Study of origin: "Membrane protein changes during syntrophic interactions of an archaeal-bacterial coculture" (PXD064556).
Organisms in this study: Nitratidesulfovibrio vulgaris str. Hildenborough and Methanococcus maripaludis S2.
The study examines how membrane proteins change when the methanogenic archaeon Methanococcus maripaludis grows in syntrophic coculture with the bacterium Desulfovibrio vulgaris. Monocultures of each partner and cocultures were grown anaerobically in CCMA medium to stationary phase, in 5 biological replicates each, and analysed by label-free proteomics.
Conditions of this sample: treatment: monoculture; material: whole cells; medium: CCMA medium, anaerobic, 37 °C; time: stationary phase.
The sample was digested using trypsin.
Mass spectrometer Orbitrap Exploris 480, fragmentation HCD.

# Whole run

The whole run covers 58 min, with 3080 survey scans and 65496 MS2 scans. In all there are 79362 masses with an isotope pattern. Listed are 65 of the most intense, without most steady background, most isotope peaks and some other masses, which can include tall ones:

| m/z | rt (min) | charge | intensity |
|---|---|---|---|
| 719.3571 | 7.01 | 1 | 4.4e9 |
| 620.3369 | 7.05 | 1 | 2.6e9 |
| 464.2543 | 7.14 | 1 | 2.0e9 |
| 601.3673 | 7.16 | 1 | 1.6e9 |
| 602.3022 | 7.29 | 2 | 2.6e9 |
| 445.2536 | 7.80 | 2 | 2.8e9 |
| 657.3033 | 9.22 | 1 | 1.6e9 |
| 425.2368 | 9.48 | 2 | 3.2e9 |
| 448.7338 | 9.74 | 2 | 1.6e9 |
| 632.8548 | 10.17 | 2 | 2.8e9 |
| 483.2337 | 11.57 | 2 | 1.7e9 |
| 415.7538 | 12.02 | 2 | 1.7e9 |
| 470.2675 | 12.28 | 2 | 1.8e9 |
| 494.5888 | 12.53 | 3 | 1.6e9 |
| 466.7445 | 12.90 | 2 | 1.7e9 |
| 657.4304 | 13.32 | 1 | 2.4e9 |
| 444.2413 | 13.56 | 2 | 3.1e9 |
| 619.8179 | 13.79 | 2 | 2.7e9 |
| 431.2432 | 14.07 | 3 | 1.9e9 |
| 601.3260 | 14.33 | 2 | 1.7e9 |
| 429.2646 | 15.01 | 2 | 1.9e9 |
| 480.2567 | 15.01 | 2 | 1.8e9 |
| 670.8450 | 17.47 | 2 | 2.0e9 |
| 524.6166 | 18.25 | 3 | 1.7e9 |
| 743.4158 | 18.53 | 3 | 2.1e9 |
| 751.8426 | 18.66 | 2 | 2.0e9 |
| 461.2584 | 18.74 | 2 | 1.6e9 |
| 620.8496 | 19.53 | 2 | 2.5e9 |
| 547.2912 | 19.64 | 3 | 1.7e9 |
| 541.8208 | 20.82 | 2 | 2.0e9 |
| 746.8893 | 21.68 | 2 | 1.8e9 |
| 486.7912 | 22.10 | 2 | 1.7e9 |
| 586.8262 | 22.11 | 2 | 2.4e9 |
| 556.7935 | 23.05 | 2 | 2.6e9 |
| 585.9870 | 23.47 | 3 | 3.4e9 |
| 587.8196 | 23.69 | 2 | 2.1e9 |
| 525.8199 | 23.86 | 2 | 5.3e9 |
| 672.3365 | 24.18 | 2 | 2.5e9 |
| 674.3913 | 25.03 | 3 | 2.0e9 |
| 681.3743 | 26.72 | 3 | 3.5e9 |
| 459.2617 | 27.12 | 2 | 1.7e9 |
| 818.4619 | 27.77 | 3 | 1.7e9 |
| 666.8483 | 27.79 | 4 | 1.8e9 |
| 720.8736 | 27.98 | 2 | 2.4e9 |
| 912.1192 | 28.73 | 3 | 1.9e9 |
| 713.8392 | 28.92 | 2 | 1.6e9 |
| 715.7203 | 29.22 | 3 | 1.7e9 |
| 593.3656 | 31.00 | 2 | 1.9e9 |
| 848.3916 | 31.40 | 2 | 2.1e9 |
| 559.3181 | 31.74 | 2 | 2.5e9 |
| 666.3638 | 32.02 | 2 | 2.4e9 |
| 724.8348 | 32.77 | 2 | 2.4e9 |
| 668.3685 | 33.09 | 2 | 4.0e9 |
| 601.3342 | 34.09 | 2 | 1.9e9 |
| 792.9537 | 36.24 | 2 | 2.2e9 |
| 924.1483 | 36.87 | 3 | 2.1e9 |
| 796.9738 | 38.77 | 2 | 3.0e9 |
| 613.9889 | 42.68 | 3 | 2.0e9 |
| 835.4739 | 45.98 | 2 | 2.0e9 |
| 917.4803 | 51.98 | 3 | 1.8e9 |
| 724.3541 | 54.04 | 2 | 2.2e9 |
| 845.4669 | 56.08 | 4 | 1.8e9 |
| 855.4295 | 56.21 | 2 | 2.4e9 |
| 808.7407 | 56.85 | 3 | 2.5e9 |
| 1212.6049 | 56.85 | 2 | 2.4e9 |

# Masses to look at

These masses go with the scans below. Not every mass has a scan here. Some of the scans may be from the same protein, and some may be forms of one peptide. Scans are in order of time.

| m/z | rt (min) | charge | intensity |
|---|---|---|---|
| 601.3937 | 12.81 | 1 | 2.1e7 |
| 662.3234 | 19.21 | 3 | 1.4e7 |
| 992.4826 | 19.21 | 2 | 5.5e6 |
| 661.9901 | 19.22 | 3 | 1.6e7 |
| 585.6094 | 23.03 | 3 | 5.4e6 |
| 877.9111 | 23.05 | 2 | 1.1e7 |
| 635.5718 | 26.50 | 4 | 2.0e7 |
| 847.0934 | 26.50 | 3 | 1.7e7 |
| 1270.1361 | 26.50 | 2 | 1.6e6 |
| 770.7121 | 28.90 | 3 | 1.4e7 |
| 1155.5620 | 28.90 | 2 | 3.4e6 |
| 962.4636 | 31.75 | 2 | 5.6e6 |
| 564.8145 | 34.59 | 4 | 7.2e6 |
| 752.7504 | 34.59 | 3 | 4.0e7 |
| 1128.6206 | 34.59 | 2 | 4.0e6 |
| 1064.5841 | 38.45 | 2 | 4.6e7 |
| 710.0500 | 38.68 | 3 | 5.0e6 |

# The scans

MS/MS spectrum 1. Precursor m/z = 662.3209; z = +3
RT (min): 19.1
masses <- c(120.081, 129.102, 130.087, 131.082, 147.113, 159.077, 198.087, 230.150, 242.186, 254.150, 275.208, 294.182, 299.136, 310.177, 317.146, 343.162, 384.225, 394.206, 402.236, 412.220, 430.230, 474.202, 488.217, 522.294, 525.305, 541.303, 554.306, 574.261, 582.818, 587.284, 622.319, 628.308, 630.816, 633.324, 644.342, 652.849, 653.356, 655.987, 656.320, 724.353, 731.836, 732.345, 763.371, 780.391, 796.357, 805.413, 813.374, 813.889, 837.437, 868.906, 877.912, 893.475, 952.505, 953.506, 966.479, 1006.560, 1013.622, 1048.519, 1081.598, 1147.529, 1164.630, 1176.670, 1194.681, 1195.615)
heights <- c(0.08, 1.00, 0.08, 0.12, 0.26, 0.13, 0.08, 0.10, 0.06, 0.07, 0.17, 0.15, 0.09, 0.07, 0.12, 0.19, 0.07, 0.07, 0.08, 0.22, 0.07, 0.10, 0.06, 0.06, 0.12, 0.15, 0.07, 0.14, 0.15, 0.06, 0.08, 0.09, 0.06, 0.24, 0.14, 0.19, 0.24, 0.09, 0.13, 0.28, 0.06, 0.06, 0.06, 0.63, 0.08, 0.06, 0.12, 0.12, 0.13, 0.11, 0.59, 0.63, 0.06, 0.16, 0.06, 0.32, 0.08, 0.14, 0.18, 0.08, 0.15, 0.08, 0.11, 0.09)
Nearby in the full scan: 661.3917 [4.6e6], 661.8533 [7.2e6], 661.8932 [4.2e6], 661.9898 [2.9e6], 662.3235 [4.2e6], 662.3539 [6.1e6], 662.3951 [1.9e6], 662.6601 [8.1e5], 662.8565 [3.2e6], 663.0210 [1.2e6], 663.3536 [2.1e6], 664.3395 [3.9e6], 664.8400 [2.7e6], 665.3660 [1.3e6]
Fragment assignments: {"120.081": "immonium F", "129.102": "y(1)-H2O", "130.087": "y(1)-NH3", "147.113": "y(1)", "230.150": "b(2)", "294.182": "y(2)", "522.294": "y(4)", "574.261": "b(10)++", "628.308": "y(16)+++", "630.816": "b(11)++", "655.987": "prec-H2O+++", "656.320": "prec-NH3+++", "724.353": "y(6)", "731.836": "b(13)++", "732.345": "b(13)++ M+1", "796.357": "b(14)++", "837.437": "y(7)", "868.906": "y(15)-H2O++", "877.912": "y(15)++", "966.479": "y(8)", "1147.529": "b(10)"}
Ranked matches:
1. TKETREDGTEISDEVFK via the M+1 peak (prob. 99%)

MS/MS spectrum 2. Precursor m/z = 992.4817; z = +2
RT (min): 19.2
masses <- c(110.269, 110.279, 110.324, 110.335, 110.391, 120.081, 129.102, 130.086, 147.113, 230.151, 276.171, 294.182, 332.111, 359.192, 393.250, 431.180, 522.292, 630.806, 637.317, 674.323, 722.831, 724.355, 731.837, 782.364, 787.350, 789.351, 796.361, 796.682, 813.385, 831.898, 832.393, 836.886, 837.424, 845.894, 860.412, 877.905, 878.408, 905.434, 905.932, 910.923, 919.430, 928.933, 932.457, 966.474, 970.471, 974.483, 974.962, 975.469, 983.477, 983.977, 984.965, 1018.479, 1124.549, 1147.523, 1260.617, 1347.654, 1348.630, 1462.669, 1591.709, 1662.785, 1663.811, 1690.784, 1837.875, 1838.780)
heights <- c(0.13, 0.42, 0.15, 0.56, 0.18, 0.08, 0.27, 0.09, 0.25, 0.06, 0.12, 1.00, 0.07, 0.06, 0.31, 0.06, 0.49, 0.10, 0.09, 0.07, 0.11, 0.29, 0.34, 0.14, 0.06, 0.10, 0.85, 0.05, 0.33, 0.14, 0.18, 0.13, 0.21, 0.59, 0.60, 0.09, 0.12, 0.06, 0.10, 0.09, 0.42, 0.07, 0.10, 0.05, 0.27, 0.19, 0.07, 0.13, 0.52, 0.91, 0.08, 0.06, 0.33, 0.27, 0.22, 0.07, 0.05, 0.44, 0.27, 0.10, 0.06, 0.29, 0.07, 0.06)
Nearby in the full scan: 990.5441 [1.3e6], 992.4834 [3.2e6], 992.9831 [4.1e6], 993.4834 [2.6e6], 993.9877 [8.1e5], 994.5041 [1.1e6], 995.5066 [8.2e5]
Fragment assignments: {"120.081": "immonium F", "129.102": "y(1)-H2O", "130.086": "y(1)-NH3", "147.113": "y(1)", "230.151": "b(2)", "276.171": "y(2)-H2O", "294.182": "y(2)", "332.111": "SDE internal", "359.192": "b(3)", "393.250": "y(3)", "431.180": "SDEV internal", "522.292": "y(4)", "630.806": "b(11)++", "637.317": "y(5)", "674.323": "b(12)++", "722.831": "b(13)-H2O++", "724.355": "y(6)", "731.837": "b(13)++", "787.350": "b(14)-H2O++", "796.361": "b(14)++", "813.385": "y(14)++", "836.886": "b(15)-H2O++", "837.424": "y(7)", "845.894": "b(15)++", "860.412": "b(7)", "877.905": "y(15)++", "878.408": "y(15)++ M+1", "910.923": "b(16)-NH3++", "919.430": "b(16)++", "966.474": "y(8)", "983.477": "prec-H2O++", "983.977": "prec-NH3++", "1018.479": "b(9)", "1124.549": "y(10)", "1147.523": "b(10)", "1260.617": "b(11)", "1347.654": "b(12)", "1462.669": "b(13)", "1591.709": "b(14)", "1662.785": "a(15)", "1690.784": "b(15)", "1837.875": "b(16)"}
Ranked matches:
1. TKETREDGTEISDEVFK (prob. 99%)

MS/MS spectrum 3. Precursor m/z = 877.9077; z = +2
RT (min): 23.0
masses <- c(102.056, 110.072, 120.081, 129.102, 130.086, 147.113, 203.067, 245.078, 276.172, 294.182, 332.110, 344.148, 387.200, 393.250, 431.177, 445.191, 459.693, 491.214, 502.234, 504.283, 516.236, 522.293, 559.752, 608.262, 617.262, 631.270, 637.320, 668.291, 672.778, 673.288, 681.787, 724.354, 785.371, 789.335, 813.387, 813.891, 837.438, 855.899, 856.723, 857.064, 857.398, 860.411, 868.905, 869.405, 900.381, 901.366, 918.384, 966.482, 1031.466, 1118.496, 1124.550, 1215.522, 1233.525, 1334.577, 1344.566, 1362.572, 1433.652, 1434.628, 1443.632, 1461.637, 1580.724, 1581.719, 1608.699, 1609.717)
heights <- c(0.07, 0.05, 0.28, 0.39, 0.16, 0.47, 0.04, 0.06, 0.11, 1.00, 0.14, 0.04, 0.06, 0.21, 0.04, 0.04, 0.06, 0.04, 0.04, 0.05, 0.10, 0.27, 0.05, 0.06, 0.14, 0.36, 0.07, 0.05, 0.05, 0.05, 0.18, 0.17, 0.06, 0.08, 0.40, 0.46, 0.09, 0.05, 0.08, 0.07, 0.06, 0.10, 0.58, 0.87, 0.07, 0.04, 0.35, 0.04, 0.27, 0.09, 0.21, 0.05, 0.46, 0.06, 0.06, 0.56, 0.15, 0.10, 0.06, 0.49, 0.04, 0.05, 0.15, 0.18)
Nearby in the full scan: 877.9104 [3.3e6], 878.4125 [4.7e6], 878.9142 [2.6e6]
Compared with scan 2, this peptide measures about 229.15 Da lighter. Shared peaks include that scan's y(3), y(4), y(5), y(6), y(7), y(8), y(10) and y(14)++. Shifted by that mass: scan 2's b(7) to 631.270 (b(5) here), b(9) to 789.335 (b(7) here), b(10) to 918.384 (b(8) here), b(11) to 1031.466 (b(9) here), b(12) to 1118.496 (b(10) here).
Fragment assignments: {"102.056": "a(1)", "120.081": "immonium F", "129.102": "y(1)-H2O", "130.086": "y(1)-NH3", "147.113": "y(1)", "203.067": "SD internal", "245.078": "ED internal", "276.172": "y(2)-H2O", "294.182": "y(2)", "332.110": "SDE internal", "344.148": "DEV internal", "387.200": "b(3)", "393.250": "y(3)", "431.177": "SDEV internal", "445.191": "EISD internal", "459.693": "b(8)++", "491.214": "DEVF internal", "504.283": "y(4)-H2O", "522.293": "y(4)", "559.752": "b(10)++", "608.262": "b(11)-H2O++", "617.262": "b(11)++", "631.270": "b(5)", "637.320": "y(5)", "672.778": "b(12)-H2O++", "681.787": "b(12)++", "724.354": "y(6)", "789.335": "b(7)", "813.387": "y(14)++", "813.891": "y(14)++ M+1", "837.438": "y(7)", "868.905": "prec-H2O++", "869.405": "prec-H2O++ M+1", "918.384": "b(8)", "966.482": "y(8)", "1031.466": "b(9)", "1118.496": "b(10)", "1124.550": "y(10)", "1215.522": "b(11)-H2O", "1233.525": "b(11)", "1334.577": "a(12)", "1344.566": "b(12)-H2O", "1362.572": "b(12)", "1443.632": "b(13)-H2O", "1461.637": "b(13)", "1608.699": "b(14)"}
Ranked matches:
1. ETREDGTEISDEVFK (prob. 99%)

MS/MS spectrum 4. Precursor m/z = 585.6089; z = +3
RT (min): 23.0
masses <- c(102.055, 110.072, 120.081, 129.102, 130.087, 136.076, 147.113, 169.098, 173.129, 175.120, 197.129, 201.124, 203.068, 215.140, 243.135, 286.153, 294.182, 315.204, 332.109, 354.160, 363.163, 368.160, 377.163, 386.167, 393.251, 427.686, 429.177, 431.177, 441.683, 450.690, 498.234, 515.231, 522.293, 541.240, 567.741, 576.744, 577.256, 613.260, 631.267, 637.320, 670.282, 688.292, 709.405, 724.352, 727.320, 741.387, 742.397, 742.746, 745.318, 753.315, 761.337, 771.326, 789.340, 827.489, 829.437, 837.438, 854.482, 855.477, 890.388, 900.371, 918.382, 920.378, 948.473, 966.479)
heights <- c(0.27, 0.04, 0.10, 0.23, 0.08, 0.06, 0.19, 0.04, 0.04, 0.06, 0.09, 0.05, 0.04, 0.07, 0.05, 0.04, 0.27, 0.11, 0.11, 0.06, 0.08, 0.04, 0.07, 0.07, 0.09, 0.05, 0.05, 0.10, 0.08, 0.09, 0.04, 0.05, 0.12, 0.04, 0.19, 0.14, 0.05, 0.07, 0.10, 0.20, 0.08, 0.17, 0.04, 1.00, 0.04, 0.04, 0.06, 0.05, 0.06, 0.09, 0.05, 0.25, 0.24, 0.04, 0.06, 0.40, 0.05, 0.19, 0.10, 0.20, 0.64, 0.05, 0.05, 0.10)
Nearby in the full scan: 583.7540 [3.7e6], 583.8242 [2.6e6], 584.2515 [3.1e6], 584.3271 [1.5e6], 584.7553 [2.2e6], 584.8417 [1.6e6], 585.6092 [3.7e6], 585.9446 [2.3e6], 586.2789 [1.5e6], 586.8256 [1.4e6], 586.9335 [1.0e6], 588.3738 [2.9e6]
Same neutral mass as scan 3, in a different charge state and at about the same time. The peaks in common include scan 3's y(1), y(2), y(3), y(4), y(5), y(6), y(7) and y(8).
Fragment assignments: {"102.055": "a(1)", "120.081": "immonium F", "129.102": "y(1)-H2O", "130.087": "y(1)-NH3", "147.113": "y(1)", "173.129": "IS-CO internal", "197.129": "y(3)++", "201.124": "IS internal", "203.068": "SD internal", "215.140": "EI-CO internal", "243.135": "EI internal", "286.153": "RE internal", "294.182": "y(2)", "332.109": "SDE internal", "386.167": "b(7)-H2O++", "393.251": "y(3)", "431.177": "SDEV internal", "450.690": "b(8)-H2O++", "498.234": "b(4)-H2O", "522.293": "y(4)", "613.260": "b(5)-H2O", "631.267": "b(5)", "637.320": "y(5)", "670.282": "b(6)-H2O", "688.292": "b(6)", "724.352": "y(6)", "771.326": "b(7)-H2O", "789.340": "b(7)", "837.438": "y(7)", "890.388": "a(8)", "900.371": "b(8)-H2O", "918.382": "b(8)", "948.473": "y(8)-H2O", "966.479": "y(8)"}
Ranked matches:
1. ETREDGTEISDEVFK (prob. 99%)

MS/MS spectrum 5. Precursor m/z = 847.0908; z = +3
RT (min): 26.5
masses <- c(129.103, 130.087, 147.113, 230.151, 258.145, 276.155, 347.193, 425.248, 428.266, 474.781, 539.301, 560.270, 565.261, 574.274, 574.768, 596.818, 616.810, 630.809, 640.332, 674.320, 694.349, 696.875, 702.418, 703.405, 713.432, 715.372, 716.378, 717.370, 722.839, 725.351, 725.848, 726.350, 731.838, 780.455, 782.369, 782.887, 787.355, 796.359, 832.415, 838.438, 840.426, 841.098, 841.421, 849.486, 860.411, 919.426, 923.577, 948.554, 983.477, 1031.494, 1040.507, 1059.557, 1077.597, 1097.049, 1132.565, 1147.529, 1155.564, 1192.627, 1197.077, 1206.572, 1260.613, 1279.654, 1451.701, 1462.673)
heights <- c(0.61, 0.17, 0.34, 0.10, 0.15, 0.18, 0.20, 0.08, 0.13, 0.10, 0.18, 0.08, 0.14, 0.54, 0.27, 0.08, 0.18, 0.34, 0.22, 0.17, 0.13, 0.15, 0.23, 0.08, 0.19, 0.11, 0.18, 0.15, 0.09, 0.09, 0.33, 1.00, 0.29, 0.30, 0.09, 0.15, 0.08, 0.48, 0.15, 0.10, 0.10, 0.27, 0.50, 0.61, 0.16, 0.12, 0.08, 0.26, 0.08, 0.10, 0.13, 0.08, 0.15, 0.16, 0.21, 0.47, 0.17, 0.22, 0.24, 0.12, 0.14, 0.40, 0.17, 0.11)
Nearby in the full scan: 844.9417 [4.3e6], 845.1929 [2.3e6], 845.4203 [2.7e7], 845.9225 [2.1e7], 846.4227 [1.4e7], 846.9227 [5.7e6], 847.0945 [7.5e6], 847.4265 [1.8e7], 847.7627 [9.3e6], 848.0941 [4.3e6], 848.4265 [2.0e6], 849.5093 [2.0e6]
Compared with scan 2, the neutral mass is about 555.30 Da heavier. Shared peaks include scan 2's b(11), b(11)++, b(12)++, b(13), b(13)++, b(14)++, b(16)++ and y(1). Shifted by that mass: scan 2's y(2) to 849.486 (y(7) here), y(3) to 948.554 (y(8) here), y(4) to 1077.597 (y(9) here), y(5) to 1192.627 (y(10) here), y(6) to 1279.654 (y(11) here).
Fragment assignments: {"129.103": "y(1)-H2O", "130.087": "y(1)-NH3", "147.113": "y(1)", "230.151": "b(2)", "258.145": "y(2)-H2O", "276.155": "y(2)", "347.193": "y(3)", "425.248": "y(7)++", "474.781": "y(8)++", "539.301": "y(9)++", "565.261": "b(10)-H2O++", "574.274": "b(10)++", "596.818": "y(10)++", "630.809": "b(11)++", "640.332": "y(11)++", "674.320": "b(12)++", "696.875": "y(12)++", "702.418": "y(6)", "722.839": "b(13)-H2O++", "731.838": "b(13)++", "787.355": "b(14)-H2O++", "796.359": "b(14)++", "832.415": "a(7)", "840.426": "y(15)++", "841.098": "prec-H2O+++", "841.421": "prec-NH3+++", "849.486": "y(7)", "860.411": "b(7)", "919.426": "b(16)++", "948.554": "y(8)", "983.477": "b(17)++", "1031.494": "b(18)-H2O++", "1040.507": "b(18)++", "1077.597": "y(9)", "1097.049": "b(19)++", "1132.565": "b(20)++", "1147.529": "b(10)", "1155.564": "y(20)++", "1192.627": "y(10)", "1197.077": "b(21)++", "1260.613": "b(11)", "1279.654": "y(11)", "1462.673": "b(13)"}
Ranked matches:
1. TKETREDGTEISDEVFKNIAEK (prob. 99%)

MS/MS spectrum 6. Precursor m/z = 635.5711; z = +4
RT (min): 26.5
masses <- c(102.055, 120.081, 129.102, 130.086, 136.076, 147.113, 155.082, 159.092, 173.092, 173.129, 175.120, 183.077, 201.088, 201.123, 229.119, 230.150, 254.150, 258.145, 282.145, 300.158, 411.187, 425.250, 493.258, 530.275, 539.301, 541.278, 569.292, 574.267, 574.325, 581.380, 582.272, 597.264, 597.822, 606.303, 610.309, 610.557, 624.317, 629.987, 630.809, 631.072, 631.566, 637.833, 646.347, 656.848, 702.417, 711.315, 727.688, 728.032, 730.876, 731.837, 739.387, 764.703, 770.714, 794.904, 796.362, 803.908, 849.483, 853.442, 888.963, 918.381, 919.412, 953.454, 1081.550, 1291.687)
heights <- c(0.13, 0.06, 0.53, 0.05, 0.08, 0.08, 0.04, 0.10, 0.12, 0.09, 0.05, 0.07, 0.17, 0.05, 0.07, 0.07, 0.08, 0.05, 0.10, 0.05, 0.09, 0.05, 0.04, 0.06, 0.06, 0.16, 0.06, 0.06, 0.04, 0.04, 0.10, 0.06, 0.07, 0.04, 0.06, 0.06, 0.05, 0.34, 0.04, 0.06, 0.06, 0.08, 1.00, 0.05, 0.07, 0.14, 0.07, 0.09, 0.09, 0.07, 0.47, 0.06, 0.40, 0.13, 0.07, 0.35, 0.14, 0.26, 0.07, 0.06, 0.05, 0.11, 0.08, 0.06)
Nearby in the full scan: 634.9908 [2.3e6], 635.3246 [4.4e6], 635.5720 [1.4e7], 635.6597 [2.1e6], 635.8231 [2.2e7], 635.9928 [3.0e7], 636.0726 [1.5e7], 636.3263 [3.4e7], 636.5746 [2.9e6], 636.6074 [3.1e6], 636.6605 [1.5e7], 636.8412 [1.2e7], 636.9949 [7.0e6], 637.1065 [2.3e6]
Same neutral mass as scan 5, in a different charge state and at about the same time. Shared peaks include that scan's b(11)++, b(13)++, b(14)++, y(1), y(6), y(7), y(7)++ and y(9)++.
Fragment assignments: {"102.055": "immonium E", "120.081": "immonium F", "129.102": "y(1)-H2O", "130.086": "y(1)-NH3", "147.113": "y(1)", "230.150": "b(2)", "258.145": "y(2)-H2O", "300.158": "b(5)-NH3++", "425.250": "y(7)++", "539.301": "y(9)++", "574.267": "b(10)++", "574.325": "y(5)", "610.309": "y(21)++++", "610.557": "y(21)++++ M+1", "630.809": "b(11)++", "631.072": "prec-H2O++++", "702.417": "y(6)", "727.688": "y(19)+++", "731.837": "b(13)++", "770.714": "y(20)+++", "796.362": "b(14)++", "849.483": "y(7)", "953.454": "y(17)-H2O++"}
Ranked matches:
1. TKETREDGTEISDEVFKNIAEK (prob. 90%)
Probable second peptide in the scan: EAVEWPIKNKEMFER (3+), giving y(1) 175.120, b(2) 201.088, y(4) 582.272, y(5) 711.315, y(8) 1081.550, y(10) 1291.687

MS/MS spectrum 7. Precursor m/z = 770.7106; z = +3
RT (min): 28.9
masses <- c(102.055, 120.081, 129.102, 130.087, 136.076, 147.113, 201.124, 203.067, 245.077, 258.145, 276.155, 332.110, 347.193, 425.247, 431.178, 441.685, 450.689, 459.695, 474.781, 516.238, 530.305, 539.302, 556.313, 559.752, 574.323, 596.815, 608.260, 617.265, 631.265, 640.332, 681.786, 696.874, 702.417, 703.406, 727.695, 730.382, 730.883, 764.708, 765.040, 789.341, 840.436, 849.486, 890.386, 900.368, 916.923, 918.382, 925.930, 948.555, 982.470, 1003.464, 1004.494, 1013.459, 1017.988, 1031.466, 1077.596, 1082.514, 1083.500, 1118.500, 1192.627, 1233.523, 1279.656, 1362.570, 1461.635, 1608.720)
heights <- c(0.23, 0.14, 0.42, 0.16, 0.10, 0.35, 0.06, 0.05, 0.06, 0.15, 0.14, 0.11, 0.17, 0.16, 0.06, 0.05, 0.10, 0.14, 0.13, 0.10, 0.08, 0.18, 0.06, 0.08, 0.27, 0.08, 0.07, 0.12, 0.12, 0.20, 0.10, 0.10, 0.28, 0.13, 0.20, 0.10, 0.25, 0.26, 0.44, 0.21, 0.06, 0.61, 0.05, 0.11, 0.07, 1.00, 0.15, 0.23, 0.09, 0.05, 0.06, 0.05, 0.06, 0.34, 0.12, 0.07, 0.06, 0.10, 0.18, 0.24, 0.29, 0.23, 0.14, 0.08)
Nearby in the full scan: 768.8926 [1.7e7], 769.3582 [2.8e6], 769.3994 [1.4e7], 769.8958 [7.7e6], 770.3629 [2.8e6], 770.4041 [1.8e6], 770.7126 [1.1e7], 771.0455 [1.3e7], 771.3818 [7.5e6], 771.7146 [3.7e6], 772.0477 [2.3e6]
Relative to scan 5, this peptide measures about 229.14 Da lighter. Shared peaks include scan 5's y(9), y(9)++, y(10), y(10)++, y(11), y(11)++, y(12)++ and y(15)++. Shifted by that mass, divided by the ion's charge: scan 5's b(7) to 631.265 (b(5) here), b(10) to 918.382 (b(8) here), b(10)++ to 459.695 (b(8)++ here), b(11) to 1031.466 (b(9) here), b(12)++ to 559.752 (b(10)++ here).
Fragment assignments: {"102.055": "a(1)", "120.081": "immonium F", "129.102": "y(1)-H2O", "130.087": "y(1)-NH3", "147.113": "y(1)", "201.124": "IS internal", "203.067": "SD internal", "245.077": "ED internal", "258.145": "y(2)-H2O", "276.155": "y(2)", "332.110": "SDE internal", "347.193": "y(3)", "425.247": "y(7)++", "431.178": "SDEV internal", "450.689": "b(8)-H2O++", "459.695": "b(8)++", "474.781": "y(8)++", "516.238": "b(4)", "539.302": "y(9)++", "556.313": "y(5)-H2O", "559.752": "b(10)++", "574.323": "y(5)", "596.815": "y(10)++", "608.260": "b(11)-H2O++", "617.265": "b(11)++", "631.265": "b(5)", "640.332": "y(11)++", "681.786": "b(12)++", "696.874": "y(12)++", "702.417": "y(6)", "727.695": "y(19)+++", "764.708": "prec-H2O+++", "765.040": "prec-NH3+++", "789.341": "b(7)", "840.436": "y(15)++", "849.486": "y(7)", "890.386": "a(8)", "900.368": "b(8)-H2O", "916.923": "b(16)-H2O++", "918.382": "b(8)", "925.930": "b(16)++", "948.555": "y(8)", "982.470": "b(17)++", "1013.459": "b(9)-H2O", "1017.988": "b(18)++", "1031.466": "b(9)", "1077.596": "y(9)", "1082.514": "b(19)++", "1118.500": "b(10)", "1192.627": "y(10)", "1233.523": "b(11)", "1279.656": "y(11)", "1362.570": "b(12)", "1461.635": "b(13)", "1608.720": "b(14)"}
Ranked matches:
1. ETREDGTEISDEVFKNIAEK (prob. 99%)

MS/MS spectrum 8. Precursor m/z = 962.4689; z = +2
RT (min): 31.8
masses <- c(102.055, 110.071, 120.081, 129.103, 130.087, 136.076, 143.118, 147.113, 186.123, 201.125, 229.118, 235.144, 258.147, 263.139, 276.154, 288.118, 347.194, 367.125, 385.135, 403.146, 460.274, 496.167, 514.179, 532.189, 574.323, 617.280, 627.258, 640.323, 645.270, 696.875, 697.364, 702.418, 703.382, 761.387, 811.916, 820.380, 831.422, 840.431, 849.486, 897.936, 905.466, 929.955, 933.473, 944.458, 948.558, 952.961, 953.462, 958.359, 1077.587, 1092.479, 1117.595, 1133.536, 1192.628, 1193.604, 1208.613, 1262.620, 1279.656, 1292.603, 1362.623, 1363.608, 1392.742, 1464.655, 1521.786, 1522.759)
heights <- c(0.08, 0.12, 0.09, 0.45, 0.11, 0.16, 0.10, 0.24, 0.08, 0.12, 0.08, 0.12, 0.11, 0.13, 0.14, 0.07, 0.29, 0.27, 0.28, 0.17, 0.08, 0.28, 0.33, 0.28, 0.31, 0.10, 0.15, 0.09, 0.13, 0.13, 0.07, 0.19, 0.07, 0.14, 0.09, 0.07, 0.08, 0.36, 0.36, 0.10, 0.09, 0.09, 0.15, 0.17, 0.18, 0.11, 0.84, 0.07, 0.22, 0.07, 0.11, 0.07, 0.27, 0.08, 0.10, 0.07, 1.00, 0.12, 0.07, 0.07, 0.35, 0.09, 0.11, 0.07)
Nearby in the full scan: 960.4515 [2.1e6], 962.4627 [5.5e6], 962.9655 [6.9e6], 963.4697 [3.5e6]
Against scan 7, the neutral mass is about 386.19 Da lighter. The peaks in common include that scan's y(7), y(8), y(9), y(10), y(11), y(11)++, y(12)++ and y(15)++. Moved by the same mass: scan 7's b(7) to 403.146 (b(4) here), b(8) to 532.189 (b(5) here), b(9) to 645.270 (b(6) here).
Fragment assignments: {"102.055": "a(1)", "120.081": "immonium F", "129.103": "y(1)-H2O", "130.087": "y(1)-NH3", "147.113": "y(1)", "201.125": "IS internal", "229.118": "EV internal", "258.147": "y(2)-H2O", "276.154": "y(2)", "288.118": "GTE internal", "347.194": "y(3)", "385.135": "b(4)-H2O", "403.146": "b(4)", "460.274": "y(4)", "514.179": "b(5)-H2O", "532.189": "b(5)", "574.323": "y(5)", "617.280": "a(6)", "627.258": "b(6)-H2O", "640.323": "y(11)++", "645.270": "b(6)", "696.875": "y(12)++", "702.418": "y(6)", "761.387": "y(13)++", "811.916": "y(14)++", "831.422": "y(15)-H2O++", "840.431": "y(15)++", "849.486": "y(7)", "897.936": "y(16)++", "948.558": "y(8)", "953.462": "prec-H2O++", "958.359": "b(9)-H2O", "1077.587": "y(9)", "1192.628": "y(10)", "1262.620": "y(11)-NH3", "1279.656": "y(11)", "1392.742": "y(12)", "1464.655": "b(13)", "1521.786": "y(13)"}
Ranked matches:
1. EDGTEISDEVFKNIAEK (prob. 99%)

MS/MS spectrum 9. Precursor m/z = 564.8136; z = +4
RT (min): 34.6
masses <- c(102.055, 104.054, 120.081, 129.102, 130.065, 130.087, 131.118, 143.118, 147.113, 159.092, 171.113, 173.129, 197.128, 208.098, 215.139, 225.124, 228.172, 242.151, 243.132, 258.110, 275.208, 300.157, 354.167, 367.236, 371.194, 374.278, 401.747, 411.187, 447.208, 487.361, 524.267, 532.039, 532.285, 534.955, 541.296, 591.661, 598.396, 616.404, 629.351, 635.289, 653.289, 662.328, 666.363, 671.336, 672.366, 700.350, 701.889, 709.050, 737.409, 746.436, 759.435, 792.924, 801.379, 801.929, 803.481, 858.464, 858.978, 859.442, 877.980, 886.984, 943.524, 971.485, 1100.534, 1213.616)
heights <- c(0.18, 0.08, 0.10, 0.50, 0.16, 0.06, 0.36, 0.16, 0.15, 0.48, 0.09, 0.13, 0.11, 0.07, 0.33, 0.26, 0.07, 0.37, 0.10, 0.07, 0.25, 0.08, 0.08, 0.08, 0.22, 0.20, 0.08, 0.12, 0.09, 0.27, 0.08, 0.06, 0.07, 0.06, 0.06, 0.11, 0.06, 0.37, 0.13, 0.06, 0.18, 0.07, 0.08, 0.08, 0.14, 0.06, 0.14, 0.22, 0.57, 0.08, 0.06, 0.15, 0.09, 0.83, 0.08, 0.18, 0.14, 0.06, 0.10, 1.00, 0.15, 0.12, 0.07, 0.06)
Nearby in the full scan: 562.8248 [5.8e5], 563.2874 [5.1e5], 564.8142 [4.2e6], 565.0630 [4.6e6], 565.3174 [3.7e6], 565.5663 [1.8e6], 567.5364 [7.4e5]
Fragment assignments: {"102.055": "immonium E", "129.102": "y(1)-H2O", "130.087": "y(1)-NH3", "143.118": "LG-CO internal", "147.113": "y(1)", "159.092": "immonium W", "171.113": "LG internal", "225.124": "b(2)-NH3", "228.172": "VK internal", "242.151": "b(2)", "258.110": "QE internal", "275.208": "y(2)", "300.157": "ELG internal", "354.167": "b(3)-NH3", "371.194": "b(3)", "374.278": "y(3)", "401.747": "y(6)++", "487.361": "y(4)", "524.267": "b(5)-NH3", "534.955": "y(13)+++", "541.296": "b(5)", "591.661": "y(15)+++", "598.396": "y(5)-H2O", "616.404": "y(5)", "629.351": "y(16)+++", "662.328": "b(12)-H2O++", "671.336": "b(12)++", "672.366": "y(17)+++", "701.889": "y(11)++", "737.409": "y(12)++", "792.924": "y(13)-H2O++", "801.929": "y(13)++", "858.464": "y(14)++", "877.980": "y(15)-H2O++", "886.984": "y(15)++", "943.524": "y(16)++"}
Ranked matches:
1. LQELGLEASRDELWEIVKK (prob. 99%)

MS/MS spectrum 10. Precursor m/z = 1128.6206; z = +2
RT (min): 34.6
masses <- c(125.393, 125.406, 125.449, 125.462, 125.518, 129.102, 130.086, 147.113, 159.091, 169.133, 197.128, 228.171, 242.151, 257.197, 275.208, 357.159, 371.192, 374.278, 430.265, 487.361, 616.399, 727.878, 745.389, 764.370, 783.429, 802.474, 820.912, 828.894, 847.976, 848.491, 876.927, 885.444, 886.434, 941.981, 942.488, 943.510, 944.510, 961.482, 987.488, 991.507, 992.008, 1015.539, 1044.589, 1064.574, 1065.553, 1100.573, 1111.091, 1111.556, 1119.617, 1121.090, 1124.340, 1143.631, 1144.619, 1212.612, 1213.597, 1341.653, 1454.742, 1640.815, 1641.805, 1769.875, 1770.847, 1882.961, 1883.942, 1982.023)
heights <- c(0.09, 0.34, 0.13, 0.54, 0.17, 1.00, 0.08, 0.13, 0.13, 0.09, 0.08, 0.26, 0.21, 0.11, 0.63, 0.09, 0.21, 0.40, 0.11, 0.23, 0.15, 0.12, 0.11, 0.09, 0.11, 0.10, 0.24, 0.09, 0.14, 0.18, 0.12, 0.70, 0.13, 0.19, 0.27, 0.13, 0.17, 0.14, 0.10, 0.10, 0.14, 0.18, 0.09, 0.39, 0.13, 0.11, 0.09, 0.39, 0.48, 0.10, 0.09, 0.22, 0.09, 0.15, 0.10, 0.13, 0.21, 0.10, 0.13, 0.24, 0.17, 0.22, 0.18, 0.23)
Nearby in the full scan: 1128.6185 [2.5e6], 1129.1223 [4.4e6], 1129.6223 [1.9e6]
Same neutral mass as scan 9, in a different charge state and at about the same time. The peaks in common include scan 9's b(2), b(3), y(1), y(2), y(3), y(4), y(5) and y(16)++.
Fragment assignments: {"129.102": "y(1)-H2O", "130.086": "y(1)-NH3", "147.113": "y(1)", "159.091": "immonium W", "228.171": "VK internal", "242.151": "b(2)", "257.197": "y(2)-H2O", "275.208": "y(2)", "371.192": "b(3)", "374.278": "y(3)", "487.361": "y(4)", "616.399": "y(5)", "727.878": "b(13)++", "783.429": "b(7)", "802.474": "y(6)", "820.912": "b(14)++", "876.927": "b(15)-NH3++", "885.444": "b(15)++", "941.981": "b(16)++", "942.488": "b(16)++ M+1", "943.510": "y(16)++", "991.507": "b(17)++", "992.008": "b(17)++ M+1", "1044.589": "y(8)", "1119.617": "prec-H2O++", "1212.612": "b(11)", "1341.653": "b(12)", "1454.742": "b(13)", "1640.815": "b(14)", "1641.805": "b(14) M+1", "1769.875": "b(15)", "1882.961": "b(16)", "1982.023": "b(17)"}
Ranked matches:
1. LQELGLEASRDELWEIVKK (prob. 99%)

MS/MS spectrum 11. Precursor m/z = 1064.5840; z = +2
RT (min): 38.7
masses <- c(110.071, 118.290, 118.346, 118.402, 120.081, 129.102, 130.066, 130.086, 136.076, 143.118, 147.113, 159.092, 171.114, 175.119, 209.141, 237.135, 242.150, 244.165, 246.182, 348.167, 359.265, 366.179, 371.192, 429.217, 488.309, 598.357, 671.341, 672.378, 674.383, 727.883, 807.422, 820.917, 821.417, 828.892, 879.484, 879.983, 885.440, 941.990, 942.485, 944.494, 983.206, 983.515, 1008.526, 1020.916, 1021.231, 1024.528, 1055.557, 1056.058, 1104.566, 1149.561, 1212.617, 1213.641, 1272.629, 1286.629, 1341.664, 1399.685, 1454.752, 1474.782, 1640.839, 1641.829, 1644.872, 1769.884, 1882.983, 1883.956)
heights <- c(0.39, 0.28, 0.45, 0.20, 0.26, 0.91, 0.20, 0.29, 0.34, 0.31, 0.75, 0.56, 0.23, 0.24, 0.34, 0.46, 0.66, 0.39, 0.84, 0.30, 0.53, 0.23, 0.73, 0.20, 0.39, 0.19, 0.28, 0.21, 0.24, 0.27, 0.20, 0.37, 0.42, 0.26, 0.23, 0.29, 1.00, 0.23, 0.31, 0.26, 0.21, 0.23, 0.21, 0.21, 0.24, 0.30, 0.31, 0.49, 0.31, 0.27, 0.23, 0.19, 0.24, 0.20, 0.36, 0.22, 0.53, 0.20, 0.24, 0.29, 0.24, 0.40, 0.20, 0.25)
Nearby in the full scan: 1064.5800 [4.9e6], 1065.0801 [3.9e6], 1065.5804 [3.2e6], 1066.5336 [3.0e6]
Compared with scan 9, this peptide measures about 128.07 Da lighter. Recurring here: scan 9's b(2), b(3), b(12)++ and y(1). Shifted by that mass, divided by the ion's charge: that scan's y(16)++ to 879.484 (y(15)++ here).
Fragment assignments: {"129.102": "y(1)-H2O", "130.086": "y(1)-NH3", "143.118": "LG-CO internal", "147.113": "y(1)", "159.092": "immonium W", "171.114": "LG internal", "242.150": "b(2)", "246.182": "y(2)", "359.265": "y(3)", "371.192": "b(3)", "429.217": "ELW internal", "488.309": "y(4)", "671.341": "b(12)++", "674.383": "y(5)", "727.883": "b(13)++", "820.917": "b(14)++", "821.417": "b(14)++ M+1", "879.484": "y(15)++", "879.983": "y(15)++ M+1", "885.440": "b(15)++", "941.990": "b(16)++", "942.485": "b(16)++ M+1", "1055.557": "prec-H2O++", "1056.058": "prec-NH3++", "1212.617": "b(11)", "1341.664": "b(12)", "1454.752": "b(13)", "1474.782": "y(12)", "1640.839": "b(14)", "1641.829": "b(14) M+1", "1644.872": "y(14)", "1769.884": "b(15)", "1882.983": "b(16)"}
Ranked matches:
1. LQELGLEASRDELWEIVK (prob. 90%)

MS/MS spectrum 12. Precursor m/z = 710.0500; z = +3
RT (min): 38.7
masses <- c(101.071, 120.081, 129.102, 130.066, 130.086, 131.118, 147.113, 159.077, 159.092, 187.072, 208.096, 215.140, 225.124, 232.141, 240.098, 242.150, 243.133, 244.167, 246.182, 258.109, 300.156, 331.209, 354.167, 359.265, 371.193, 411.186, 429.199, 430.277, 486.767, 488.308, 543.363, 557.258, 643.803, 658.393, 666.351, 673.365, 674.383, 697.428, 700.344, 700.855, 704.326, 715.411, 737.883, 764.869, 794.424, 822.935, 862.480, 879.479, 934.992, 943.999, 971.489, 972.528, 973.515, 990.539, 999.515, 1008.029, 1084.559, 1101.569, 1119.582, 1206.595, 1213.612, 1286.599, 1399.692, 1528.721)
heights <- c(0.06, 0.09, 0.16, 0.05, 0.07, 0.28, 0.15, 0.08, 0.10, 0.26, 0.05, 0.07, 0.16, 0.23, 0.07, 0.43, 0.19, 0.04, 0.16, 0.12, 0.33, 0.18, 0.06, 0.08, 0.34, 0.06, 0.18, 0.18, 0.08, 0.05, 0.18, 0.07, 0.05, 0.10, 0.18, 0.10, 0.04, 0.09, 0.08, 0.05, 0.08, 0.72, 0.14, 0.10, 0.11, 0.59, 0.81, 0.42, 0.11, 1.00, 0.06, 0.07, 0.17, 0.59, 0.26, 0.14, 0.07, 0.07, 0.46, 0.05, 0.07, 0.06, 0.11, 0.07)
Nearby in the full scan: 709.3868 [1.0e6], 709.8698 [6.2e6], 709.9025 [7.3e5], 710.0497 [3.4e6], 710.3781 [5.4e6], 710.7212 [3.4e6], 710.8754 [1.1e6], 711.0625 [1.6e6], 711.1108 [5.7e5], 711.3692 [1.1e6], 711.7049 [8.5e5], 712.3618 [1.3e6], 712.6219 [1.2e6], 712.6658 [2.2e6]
The same neutral mass as scan 11, in a different charge state and at about the same time. Shared peaks include that scan's b(2), b(3), y(1), y(2), y(3), y(4), y(5) and y(15)++.
Fragment assignments: {"101.071": "immonium Q", "129.102": "y(1)-H2O", "130.086": "y(1)-NH3", "147.113": "y(1)", "159.092": "immonium W", "225.124": "b(2)-NH3", "242.150": "b(2)", "246.182": "y(2)", "354.167": "b(3)-NH3", "359.265": "y(3)", "371.193": "b(3)", "488.308": "y(4)", "673.365": "y(11)++", "674.383": "y(5)", "737.883": "y(12)++", "794.424": "y(13)++", "822.935": "y(14)++", "879.479": "y(15)++", "934.992": "y(16)-H2O++", "943.999": "y(16)++", "999.515": "y(17)-NH3++", "1008.029": "y(17)++"}
Ranked matches:
1. LQELGLEASRDELWEIVK (prob. 99%)
Probable second peptide in the scan: DALEQFGDIVVGR (2+), giving b(2) 187.072, y(2) 232.141, b(3) 300.156, y(3) 331.209, b(4) 429.199, y(4) 430.277, y(5) 543.363, b(5) 557.258, y(6) 658.393, b(6) 704.326, y(7) 715.411, y(8) 862.480, y(9) 990.539, y(10) 1119.582

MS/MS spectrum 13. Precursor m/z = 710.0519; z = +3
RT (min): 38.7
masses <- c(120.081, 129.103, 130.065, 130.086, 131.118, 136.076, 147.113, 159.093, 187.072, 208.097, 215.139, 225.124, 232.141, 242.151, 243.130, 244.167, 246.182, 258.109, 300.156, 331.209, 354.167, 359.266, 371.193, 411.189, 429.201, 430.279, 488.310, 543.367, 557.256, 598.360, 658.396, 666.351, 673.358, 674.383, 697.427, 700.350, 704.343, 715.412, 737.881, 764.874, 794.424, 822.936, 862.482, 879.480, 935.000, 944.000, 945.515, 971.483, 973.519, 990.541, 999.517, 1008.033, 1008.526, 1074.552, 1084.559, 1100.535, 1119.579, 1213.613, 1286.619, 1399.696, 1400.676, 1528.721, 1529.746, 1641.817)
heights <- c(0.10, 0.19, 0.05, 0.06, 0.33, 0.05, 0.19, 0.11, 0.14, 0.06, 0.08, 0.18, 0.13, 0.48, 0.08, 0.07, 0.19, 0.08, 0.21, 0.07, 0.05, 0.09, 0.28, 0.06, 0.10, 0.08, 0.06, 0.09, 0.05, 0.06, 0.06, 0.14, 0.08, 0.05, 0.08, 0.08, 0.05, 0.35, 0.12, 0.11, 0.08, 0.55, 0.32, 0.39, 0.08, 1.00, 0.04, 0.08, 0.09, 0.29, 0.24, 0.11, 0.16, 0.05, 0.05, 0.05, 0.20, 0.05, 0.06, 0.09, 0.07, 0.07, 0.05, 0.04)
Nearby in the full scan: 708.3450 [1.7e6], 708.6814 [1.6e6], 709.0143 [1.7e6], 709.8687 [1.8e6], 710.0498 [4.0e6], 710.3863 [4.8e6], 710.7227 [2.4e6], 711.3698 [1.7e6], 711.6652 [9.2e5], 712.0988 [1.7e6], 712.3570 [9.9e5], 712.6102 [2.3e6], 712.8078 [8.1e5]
The same precursor as scan 12 and at about the same time. The peaks in common include that scan's y(5), y(11)++, y(12)++, y(13)++, y(14)++, y(15)++, y(16)++ and y(17)++.
Fragment assignments: {"129.103": "y(1)-H2O", "130.086": "y(1)-NH3", "147.113": "y(1)", "159.093": "immonium W", "225.124": "b(2)-NH3", "242.151": "b(2)", "246.182": "y(2)", "258.109": "QE internal", "354.167": "b(3)-NH3", "359.266": "y(3)", "371.193": "b(3)", "488.310": "y(4)", "673.358": "y(11)++", "674.383": "y(5)", "737.881": "y(12)++", "794.424": "y(13)++", "822.936": "y(14)++", "879.480": "y(15)++", "935.000": "y(16)-H2O++", "944.000": "y(16)++", "999.517": "y(17)-NH3++", "1008.033": "y(17)++", "1008.526": "y(17)++ M+1"}
Ranked matches:
1. LQELGLEASRDELWEIVK (prob. 99%)
Probable second peptide in the scan: DALEQFGDIVVGR (2+), giving b(2) 187.072, y(2) 232.141, b(3) 300.156, y(3) 331.209, b(4) 429.201, y(4) 430.279, b(5) 557.256, y(7) 715.412, y(8) 862.482, y(9) 990.541, y(10) 1119.579

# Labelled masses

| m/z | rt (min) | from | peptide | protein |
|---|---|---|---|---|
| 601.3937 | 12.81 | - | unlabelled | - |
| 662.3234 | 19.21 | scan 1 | TKETREDGTEISDEVFK via the M+1 peak | aksA |
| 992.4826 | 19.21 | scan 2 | TKETREDGTEISDEVFK | aksA |
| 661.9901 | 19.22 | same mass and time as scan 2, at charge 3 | TKETREDGTEISDEVFK | aksA |
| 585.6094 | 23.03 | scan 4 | ETREDGTEISDEVFK | aksA |
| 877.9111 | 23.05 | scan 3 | ETREDGTEISDEVFK | aksA |
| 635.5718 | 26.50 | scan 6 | TKETREDGTEISDEVFKNIAEK | aksA |
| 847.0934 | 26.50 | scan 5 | TKETREDGTEISDEVFKNIAEK | aksA |
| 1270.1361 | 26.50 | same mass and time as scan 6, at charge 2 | TKETREDGTEISDEVFKNIAEK | aksA |
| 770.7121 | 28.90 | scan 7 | ETREDGTEISDEVFKNIAEK | aksA |
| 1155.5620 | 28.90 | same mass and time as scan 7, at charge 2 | ETREDGTEISDEVFKNIAEK | aksA |
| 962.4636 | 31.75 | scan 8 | EDGTEISDEVFKNIAEK | aksA |
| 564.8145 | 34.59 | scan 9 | LQELGLEASRDELWEIVKK | aksA |
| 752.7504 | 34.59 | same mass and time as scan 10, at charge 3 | LQELGLEASRDELWEIVKK | aksA |
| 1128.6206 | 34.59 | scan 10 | LQELGLEASRDELWEIVKK | aksA |
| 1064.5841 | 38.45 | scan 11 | LQELGLEASRDELWEIVK | aksA |
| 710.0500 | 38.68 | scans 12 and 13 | LQELGLEASRDELWEIVK | aksA |

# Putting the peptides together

- Scans 1, 2, 3, 4, 5, 6, 7, 8, 9, 10, 11, 12 and 13: 7 peptides of 2-oxosuberate synthase, first step (aksA, Q6M0W5). These scans cover residues 343-383 of its 386 residues.